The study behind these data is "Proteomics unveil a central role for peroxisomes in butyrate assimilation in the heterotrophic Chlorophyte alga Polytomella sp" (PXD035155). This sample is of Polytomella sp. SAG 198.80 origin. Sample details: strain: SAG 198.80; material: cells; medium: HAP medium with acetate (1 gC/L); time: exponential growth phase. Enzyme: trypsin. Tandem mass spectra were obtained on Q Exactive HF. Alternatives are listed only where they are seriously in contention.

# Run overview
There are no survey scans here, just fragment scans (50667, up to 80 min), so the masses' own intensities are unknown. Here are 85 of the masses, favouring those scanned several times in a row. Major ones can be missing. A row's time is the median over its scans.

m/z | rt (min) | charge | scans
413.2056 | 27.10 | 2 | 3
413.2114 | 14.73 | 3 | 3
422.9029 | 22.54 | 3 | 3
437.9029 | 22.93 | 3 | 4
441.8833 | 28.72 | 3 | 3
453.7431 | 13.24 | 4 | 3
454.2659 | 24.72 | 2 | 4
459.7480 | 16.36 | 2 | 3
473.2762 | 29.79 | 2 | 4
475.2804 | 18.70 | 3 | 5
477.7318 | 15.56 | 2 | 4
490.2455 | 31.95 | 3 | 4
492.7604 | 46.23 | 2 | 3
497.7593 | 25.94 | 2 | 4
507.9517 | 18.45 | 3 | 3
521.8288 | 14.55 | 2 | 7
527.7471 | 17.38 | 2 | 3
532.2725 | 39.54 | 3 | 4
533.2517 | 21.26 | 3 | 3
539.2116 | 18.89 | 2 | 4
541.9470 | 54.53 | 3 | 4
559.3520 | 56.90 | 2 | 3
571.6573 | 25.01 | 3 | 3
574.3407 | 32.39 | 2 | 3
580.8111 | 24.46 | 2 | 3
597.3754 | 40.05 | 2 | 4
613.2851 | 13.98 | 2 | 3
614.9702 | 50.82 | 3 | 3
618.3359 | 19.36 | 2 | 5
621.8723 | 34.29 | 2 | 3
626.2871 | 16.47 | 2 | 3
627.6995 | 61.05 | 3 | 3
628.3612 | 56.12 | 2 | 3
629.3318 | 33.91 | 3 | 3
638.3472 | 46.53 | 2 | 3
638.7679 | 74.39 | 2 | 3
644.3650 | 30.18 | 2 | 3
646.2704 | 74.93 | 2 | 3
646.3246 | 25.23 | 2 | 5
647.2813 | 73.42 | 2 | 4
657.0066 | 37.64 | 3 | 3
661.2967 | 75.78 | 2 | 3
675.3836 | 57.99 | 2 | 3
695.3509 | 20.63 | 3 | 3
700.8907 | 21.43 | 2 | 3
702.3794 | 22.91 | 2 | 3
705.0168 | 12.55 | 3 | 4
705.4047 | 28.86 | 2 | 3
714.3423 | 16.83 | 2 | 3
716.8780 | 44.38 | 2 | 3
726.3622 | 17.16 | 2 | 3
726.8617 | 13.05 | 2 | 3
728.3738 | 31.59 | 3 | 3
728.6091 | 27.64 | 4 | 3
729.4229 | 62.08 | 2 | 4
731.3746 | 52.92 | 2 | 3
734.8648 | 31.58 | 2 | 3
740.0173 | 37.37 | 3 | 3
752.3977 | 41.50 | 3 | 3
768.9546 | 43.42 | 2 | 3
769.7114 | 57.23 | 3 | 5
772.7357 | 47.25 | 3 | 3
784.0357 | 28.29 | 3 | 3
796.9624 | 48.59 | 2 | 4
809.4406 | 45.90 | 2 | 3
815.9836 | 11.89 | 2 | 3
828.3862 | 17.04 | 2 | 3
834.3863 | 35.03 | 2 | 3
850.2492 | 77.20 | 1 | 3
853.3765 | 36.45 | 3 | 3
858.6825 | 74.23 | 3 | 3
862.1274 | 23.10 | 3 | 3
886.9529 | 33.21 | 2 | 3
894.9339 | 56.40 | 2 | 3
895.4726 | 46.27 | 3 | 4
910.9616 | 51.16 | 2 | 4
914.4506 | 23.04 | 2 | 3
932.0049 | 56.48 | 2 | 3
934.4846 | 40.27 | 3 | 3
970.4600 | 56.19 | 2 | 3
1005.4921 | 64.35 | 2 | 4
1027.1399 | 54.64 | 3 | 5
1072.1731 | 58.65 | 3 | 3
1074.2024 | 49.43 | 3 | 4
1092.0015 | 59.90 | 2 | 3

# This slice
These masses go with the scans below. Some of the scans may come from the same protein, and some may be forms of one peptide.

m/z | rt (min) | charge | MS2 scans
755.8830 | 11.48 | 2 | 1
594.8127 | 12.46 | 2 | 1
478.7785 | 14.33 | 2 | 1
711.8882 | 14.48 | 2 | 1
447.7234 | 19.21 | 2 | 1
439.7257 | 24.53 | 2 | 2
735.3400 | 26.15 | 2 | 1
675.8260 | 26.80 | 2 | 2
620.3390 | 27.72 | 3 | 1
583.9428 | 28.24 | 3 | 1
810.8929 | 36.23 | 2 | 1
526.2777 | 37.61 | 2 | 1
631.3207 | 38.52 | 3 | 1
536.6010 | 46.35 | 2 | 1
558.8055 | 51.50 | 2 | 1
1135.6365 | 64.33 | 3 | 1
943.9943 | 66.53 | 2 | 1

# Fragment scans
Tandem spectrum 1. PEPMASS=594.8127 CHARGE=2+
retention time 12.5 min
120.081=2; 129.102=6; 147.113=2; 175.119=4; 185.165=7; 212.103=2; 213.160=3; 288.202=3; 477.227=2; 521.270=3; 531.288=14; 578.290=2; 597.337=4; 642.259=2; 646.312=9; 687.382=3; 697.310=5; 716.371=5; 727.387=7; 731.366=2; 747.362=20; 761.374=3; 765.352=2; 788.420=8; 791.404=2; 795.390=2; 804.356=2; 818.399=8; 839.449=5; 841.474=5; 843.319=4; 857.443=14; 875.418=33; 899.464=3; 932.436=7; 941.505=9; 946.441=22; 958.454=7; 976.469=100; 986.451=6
Marked peaks: {"y1": 175.119, "y2": 288.202, "y4": 531.288, "y5": 646.312, "y6": 747.362, "y7": 818.399, "y8": 875.418, "y9": 976.469, "b2": 213.160, "y9-H2O": 958.454, "a2": 185.165}
Top candidate: LVTGATDNEIR
Assignment confidence: 99%

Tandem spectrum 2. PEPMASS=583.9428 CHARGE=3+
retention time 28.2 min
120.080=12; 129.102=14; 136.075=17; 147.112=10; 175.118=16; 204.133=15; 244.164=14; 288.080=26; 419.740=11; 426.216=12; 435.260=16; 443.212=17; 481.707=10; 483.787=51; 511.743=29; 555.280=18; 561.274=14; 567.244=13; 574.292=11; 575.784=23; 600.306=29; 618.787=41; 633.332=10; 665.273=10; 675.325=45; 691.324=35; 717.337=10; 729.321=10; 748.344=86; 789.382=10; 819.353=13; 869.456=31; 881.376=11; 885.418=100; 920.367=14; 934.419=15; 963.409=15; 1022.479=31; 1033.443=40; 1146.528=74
Marked peaks: {"y1": 147.112, "y2": 204.133, "y6": 633.332, "y8": 885.418, "y8++": 443.212, "y9": 1022.479, "y9++": 511.743, "y10++": 561.274, "y11++": 618.787, "y12++": 675.325, "y14++": 789.382, "b3": 288.080, "y1-H2O": 129.102}
Top candidate: DGDLLDVHHDMNALGK
Assignment confidence: 99%

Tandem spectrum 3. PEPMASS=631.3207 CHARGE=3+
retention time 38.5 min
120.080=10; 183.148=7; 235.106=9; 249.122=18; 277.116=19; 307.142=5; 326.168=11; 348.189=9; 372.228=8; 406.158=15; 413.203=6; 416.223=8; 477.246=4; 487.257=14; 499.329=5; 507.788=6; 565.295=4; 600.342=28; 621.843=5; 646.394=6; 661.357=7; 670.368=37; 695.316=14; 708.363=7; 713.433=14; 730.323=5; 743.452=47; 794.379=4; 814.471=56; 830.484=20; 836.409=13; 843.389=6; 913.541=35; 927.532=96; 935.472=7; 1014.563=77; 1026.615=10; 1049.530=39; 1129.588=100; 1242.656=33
Marked peaks: {"y4": 499.329, "y5": 646.394, "y6": 743.452, "y6++": 372.228, "y7": 830.484, "y8": 927.532, "y9": 1014.563, "y9++": 507.788, "y10": 1129.588, "y10++": 565.295, "y11": 1242.656, "y11++": 621.843, "y12++": 670.368, "b2": 277.116, "b3": 406.158, "y12-H2O++": 661.357, "a2": 249.122, "int(PLD)": 326.168, "int(PLDS)": 413.203, "Imm-F": 120.080}
Top candidate: FEEFPLDSPSPFVKPR
Assignment confidence: 99%

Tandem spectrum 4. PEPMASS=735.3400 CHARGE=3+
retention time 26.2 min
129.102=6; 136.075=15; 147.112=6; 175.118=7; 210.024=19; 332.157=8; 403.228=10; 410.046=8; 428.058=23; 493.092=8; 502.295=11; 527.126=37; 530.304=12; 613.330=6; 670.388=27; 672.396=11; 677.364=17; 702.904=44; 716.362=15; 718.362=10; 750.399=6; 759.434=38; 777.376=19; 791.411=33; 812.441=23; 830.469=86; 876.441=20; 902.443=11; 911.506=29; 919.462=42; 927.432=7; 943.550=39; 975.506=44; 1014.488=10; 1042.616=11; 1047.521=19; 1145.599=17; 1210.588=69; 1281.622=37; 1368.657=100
Marked peaks: {"y1": 175.118, "y5": 530.304, "y6": 677.364, "y7": 791.411, "y8": 919.462, "y9": 1047.521, "y10": 1210.588, "y11": 1281.622, "y12": 1368.657, "y17++": 927.432, "y8-NH3": 902.443, "b3-H2O": 332.157, "Imm-Y": 136.075}
Top candidate: YSVFGSGHSAYQQNFNAVAR as its M+1 isotope
Assignment confidence: 99%

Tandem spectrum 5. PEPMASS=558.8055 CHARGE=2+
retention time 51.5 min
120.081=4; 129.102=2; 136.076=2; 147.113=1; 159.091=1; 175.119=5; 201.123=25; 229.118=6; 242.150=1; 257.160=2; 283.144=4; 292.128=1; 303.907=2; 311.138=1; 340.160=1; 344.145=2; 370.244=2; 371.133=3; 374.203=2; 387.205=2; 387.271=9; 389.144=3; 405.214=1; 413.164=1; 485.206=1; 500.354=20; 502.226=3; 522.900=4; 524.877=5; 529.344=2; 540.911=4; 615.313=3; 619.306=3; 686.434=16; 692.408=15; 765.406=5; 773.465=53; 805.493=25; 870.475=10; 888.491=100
Marked peaks: {"y1": 175.119, "y3": 387.271, "y4": 500.354, "y5": 686.434, "y6": 773.465, "y7": 888.491, "b2": 229.118, "b3": 344.145, "y2-NH3": 257.160, "y3-NH3": 370.244, "y7-H2O": 870.475, "b4-H2O": 413.164, "a2": 201.123, "int(DSW-H2O)": 371.133, "int(DSW)": 389.144, "int(LDSW)": 502.226, "Imm-W": 159.091}
Top candidate: DLDSWLLVR
Assignment confidence: 99%

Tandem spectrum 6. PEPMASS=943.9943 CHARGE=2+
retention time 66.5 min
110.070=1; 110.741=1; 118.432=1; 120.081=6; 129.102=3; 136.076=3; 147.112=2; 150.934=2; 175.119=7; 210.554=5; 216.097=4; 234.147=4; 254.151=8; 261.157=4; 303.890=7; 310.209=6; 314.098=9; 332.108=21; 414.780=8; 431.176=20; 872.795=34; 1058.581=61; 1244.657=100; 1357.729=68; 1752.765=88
Marked peaks: {"y1": 175.119, "y10": 1058.581, "y11": 1244.657, "b3": 332.108, "b4": 431.176, "b3-H2O": 314.098}
Top candidate: DTDVVLWDVLSEAGLVR
Assignment confidence: 90%

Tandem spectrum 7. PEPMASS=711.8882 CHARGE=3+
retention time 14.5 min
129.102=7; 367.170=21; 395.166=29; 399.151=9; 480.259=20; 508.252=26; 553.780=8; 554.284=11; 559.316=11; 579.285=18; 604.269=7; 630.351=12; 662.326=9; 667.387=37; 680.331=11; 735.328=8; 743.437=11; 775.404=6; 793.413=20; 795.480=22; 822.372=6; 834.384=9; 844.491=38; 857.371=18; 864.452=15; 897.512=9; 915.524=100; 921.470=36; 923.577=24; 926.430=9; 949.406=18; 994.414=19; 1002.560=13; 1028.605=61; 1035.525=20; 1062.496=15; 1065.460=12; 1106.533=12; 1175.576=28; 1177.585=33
Marked peaks: none made
Top candidate: no peptide assigned
Some peaks fit a peptide that may have been co-isolated: GEAHLATLAGNAAVK (2+, m/z 711.89): b4 395.166, b5 508.252, y6 559.316, b6 579.285, b7 680.331, y8 743.437, y9 844.491, b9 864.452, y10 915.524, y11 1028.605, b11 1035.525

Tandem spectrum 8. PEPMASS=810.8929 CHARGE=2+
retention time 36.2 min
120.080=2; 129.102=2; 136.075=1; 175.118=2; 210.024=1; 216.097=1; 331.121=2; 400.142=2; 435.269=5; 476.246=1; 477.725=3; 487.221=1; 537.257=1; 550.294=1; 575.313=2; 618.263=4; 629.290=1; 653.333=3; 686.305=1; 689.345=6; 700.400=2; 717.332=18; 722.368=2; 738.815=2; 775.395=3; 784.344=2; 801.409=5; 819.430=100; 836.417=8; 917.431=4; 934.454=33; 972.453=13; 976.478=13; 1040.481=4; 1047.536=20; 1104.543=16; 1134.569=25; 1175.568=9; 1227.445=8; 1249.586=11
Marked peaks: {"y1": 175.118, "y3": 435.269, "y4": 550.294, "y7": 819.430, "y8": 934.454, "y9": 1047.536, "y10": 1134.569, "y11": 1249.586, "y8-NH3": 917.431, "b8-H2O": 784.344, "a2": 129.102, "int(TN)": 216.097, "int(TND)": 331.121, "Imm-F": 120.080}
Top candidate: GVTNDSIDPTADFLR
Assignment confidence: 99%

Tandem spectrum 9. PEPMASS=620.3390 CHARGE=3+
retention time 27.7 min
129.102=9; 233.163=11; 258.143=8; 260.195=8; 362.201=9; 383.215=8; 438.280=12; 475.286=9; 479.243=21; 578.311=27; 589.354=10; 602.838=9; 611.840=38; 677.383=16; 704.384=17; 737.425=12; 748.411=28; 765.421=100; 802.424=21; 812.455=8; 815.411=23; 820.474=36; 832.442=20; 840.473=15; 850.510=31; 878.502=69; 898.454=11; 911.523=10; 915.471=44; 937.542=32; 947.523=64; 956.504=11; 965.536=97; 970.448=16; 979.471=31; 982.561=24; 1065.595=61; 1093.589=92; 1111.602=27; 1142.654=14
Marked peaks: {"y5": 479.243, "y6": 578.311, "y7": 677.383, "y8": 748.411, "b8": 840.473, "b9": 911.523, "b10": 982.561, "b11": 1111.602, "y1-H2O": 129.102, "b10-NH3": 965.536, "b11-H2O": 1093.589, "int(VTG)": 258.143}
Top candidate: LIKEEGVAAAEAVVTGSSK
Assignment confidence: 90%

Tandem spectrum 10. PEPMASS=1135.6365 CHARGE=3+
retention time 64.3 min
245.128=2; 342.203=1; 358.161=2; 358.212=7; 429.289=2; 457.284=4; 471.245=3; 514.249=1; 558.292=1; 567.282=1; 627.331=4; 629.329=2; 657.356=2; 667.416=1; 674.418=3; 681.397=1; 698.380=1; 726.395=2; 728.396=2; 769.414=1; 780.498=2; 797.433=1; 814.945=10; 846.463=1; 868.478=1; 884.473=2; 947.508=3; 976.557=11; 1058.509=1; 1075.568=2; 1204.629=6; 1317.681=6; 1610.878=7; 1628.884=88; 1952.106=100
Marked peaks: none made
Top candidate: unassigned

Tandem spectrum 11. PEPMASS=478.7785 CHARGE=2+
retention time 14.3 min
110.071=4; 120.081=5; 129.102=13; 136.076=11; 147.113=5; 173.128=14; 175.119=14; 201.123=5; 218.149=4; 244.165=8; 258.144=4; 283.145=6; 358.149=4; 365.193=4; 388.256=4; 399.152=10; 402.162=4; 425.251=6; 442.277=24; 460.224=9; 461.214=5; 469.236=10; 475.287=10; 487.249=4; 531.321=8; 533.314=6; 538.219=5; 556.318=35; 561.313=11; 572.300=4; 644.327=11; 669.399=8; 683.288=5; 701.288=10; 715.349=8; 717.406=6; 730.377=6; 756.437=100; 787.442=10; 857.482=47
Marked peaks: {"y1": 175.119, "y4": 442.277, "y5": 556.318, "y6": 669.399, "y7": 756.437, "y8": 857.482, "b2": 201.123, "y4-NH3": 425.251, "a2": 173.128}
Top candidate: VTSINPGLR
Assignment confidence: 99%

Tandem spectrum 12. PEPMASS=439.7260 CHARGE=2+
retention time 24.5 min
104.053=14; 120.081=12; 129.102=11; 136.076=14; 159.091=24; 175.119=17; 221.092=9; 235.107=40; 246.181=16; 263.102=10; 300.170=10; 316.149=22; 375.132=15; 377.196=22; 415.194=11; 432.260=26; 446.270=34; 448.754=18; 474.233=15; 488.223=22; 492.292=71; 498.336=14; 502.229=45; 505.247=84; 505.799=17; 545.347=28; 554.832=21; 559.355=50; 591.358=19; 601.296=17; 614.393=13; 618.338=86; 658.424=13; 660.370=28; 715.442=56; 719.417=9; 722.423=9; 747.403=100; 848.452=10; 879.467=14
Marked peaks: {"y2": 246.181, "y3": 432.260, "y4": 545.347, "y5": 660.370, "y6": 747.403, "y1-H2O": 129.102, "int(SDL)": 316.149, "int(DLW)": 415.194, "int(SDLW)": 502.229, "Imm-M": 104.053, "Imm-W": 159.091}
Top candidate: MSDLWVK
Assignment confidence: 99%

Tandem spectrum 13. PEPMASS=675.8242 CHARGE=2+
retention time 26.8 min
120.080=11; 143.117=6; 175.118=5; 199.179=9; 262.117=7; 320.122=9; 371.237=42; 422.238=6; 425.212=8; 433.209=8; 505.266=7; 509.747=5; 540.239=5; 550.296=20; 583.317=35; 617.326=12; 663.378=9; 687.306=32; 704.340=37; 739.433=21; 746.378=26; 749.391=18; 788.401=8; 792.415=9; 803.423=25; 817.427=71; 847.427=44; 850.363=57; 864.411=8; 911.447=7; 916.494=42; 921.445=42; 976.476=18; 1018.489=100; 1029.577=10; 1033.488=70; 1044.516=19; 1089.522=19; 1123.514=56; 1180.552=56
Marked peaks: {"y1": 175.118, "y5": 505.266, "y7": 749.391, "y8": 864.411, "y9": 921.445, "y10": 1018.489, "y10++": 509.747, "y11": 1089.522, "b2": 262.117, "Imm-F": 120.080}
Top candidate: FNAPGDMLVSGSR
Assignment confidence: 99%

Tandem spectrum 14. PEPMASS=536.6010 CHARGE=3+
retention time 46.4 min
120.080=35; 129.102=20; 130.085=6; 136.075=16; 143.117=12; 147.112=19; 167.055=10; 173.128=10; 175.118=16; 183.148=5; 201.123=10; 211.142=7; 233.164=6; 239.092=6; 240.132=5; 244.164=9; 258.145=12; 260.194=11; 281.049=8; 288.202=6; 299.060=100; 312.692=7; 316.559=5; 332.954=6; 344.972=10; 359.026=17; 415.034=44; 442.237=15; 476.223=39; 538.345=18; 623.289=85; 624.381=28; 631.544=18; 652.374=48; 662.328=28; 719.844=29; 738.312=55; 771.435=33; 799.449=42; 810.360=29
Marked peaks: {"y1": 175.118, "y3": 476.223, "y4": 623.289, "y5": 738.312, "b4": 442.237, "b6": 652.374, "b7": 799.449, "a2": 143.117, "a3": 258.145, "a6": 624.381, "int(PL-CO)": 183.148, "int(PL)": 211.142, "Imm-F": 120.080}
Top candidate: AVDRPLFADFWDR
Assignment confidence: 99%

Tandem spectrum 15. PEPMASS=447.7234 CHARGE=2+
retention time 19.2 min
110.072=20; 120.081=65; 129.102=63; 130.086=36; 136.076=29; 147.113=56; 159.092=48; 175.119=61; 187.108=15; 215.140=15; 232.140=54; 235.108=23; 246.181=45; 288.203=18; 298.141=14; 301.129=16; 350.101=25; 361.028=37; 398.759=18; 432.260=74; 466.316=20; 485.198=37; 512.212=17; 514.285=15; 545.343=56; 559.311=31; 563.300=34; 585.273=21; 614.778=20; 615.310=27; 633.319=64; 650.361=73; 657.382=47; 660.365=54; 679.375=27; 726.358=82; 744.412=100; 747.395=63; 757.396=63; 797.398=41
Relative to scan 12, this peptide measures about 15.99 Da heavier. The peaks in common include scan 12's y2, y3, y4 and y5.
Marked peaks: {"y1": 147.113, "y2": 246.181, "y3": 432.260, "y4": 545.343, "y5": 660.365, "b3": 350.101, "y1-H2O": 129.102, "y1-NH3": 130.086, "Imm-W": 159.092}
Top candidate: M(ox)SDLWVK
Assignment confidence: 99%

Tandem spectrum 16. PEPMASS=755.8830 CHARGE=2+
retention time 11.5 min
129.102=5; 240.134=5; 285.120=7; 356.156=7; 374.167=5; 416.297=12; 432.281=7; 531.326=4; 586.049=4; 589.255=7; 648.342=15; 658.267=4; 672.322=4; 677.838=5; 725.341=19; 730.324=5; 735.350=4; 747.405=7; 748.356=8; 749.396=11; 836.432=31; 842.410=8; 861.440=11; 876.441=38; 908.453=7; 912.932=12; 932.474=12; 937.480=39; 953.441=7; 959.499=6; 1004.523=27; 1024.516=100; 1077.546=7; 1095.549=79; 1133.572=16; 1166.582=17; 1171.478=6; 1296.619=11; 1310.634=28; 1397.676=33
Marked peaks: {"y4": 432.281, "y7": 749.396, "y8": 836.432, "y9": 937.480, "y10": 1024.516, "y11": 1095.549, "y12": 1166.582, "y14": 1310.634, "y15": 1397.676, "y1-H2O": 129.102, "y11-H2O": 1077.546, "b3-H2O": 240.134}
Top candidate: ISGSAASTSTSETLAK
Assignment confidence: 99%

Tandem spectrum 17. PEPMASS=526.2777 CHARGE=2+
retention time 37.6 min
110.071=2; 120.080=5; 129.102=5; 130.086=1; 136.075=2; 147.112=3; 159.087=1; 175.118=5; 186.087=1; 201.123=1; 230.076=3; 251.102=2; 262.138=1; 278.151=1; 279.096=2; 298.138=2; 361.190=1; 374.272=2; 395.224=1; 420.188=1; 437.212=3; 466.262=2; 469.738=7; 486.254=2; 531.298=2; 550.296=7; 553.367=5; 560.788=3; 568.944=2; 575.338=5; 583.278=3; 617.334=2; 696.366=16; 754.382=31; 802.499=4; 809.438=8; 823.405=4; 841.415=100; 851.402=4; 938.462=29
Marked peaks: {"y1": 175.118, "y3": 437.212, "y4": 550.296, "y6": 754.382, "y7": 841.415, "y8": 938.462, "y8++": 469.738, "y3-NH3": 420.188, "y7-H2O": 823.405, "Imm-F": 120.080}
Top candidate: IPSGFLFDR
Assignment confidence: 99%

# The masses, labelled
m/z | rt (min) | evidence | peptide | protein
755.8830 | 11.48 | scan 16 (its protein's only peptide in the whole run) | ISGSAASTSTSETLAK | PUM-HD domain-containing protein (A0A7S0VAI8) (rests on one peptide)
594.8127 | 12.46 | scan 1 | LVTGATDNEIR | Guanine nucleotide-binding protein subunit beta-like protein (A0A7S0VJW2)
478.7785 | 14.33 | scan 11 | VTSINPGLR | RNA 3'-terminal phosphate cyclase domain-containing protein (A0A7S0VAL6)
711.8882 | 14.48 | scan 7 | unknown | -
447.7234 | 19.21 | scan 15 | M(ox)SDLWVK | Tryptophan synthase beta chain-like PALP domain-containing protein (A0A7S0UPV5)
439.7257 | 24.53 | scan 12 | MSDLWVK | Tryptophan synthase beta chain-like PALP domain-containing protein (A0A7S0UPV5)
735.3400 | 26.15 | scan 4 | YSVFGSGHSAYQQNFNAVAR as its M+1 isotope | tRNA 4-demethylwyosine synthase (AdoMet-dependent) (A0A7S0V940)
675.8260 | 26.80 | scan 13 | FNAPGDMLVSGSR | Guanine nucleotide-binding protein subunit beta-like protein (A0A7S0VJW2)
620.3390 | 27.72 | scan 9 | LIKEEGVAAAEAVVTGSSK | tRNA 4-demethylwyosine synthase (AdoMet-dependent) (A0A7S0V940)
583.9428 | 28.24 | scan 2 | DGDLLDVHHDMNALGK | Tryptophan synthase beta chain-like PALP domain-containing protein (A0A7S0UPV5)
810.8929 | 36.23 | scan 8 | GVTNDSIDPTADFLR | RNA 3'-terminal phosphate cyclase domain-containing protein (A0A7S0VAL6)
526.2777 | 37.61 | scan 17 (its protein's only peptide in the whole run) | IPSGFLFDR | 3-oxo-5-alpha-steroid 4-dehydrogenase C-terminal domain-containing protein (A0A7S0YDG4) (rests on one peptide)
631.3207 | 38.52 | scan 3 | FEEFPLDSPSPFVKPR | Uridine diphosphate glucose pyrophosphatase NUDT14 (A0A7S0UJ76)
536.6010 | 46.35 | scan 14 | AVDRPLFADFWDR | tRNA 4-demethylwyosine synthase (AdoMet-dependent) (A0A7S0V940)
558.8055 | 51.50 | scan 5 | DLDSWLLVR | Uridine diphosphate glucose pyrophosphatase NUDT14 (A0A7S0UJ76)
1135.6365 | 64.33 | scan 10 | unknown | -
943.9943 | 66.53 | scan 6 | DTDVVLWDVLSEAGLVR | Guanine nucleotide-binding protein subunit beta-like protein (A0A7S0VJW2)

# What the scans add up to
- Scans 1, 6 and 13: 3 peptides of Guanine nucleotide-binding protein subunit beta-like protein (PPAR00522_LOCUS21125, A0A7S0VJW2, Polytomella parva). These scans cover residues 118-147 and 209-219 of its 249 residues.
- Scans 2, 12 and 15: 2 peptides of Tryptophan synthase beta chain-like PALP domain-containing protein (PPAR00522_LOCUS4657, A0A7S0UPV5, Polytomella parva). These scans cover residues 82-97 and 161-167 of its 274 residues.
- Scans 3 and 5: 2 peptides of Uridine diphosphate glucose pyrophosphatase NUDT14 (PPAR00522_LOCUS682, A0A7S0UJ76, Polytomella parva). These scans cover residues 92-107 and 137-145 of its 320 residues.
- Scans 4, 9 and 14: 3 peptides of tRNA 4-demethylwyosine synthase (AdoMet-dependent) (PPAR00522_LOCUS16277, A0A7S0V940, Polytomella parva). These scans cover residues 243-262, 304-322 and 657-669 of its 858 residues.
- Scans 8 and 11: 2 peptides of RNA 3'-terminal phosphate cyclase domain-containing protein (PPAR00522_LOCUS13818, A0A7S0VAL6, Polytomella parva). These scans cover residues 31-39 and 114-128 of its 314 residues.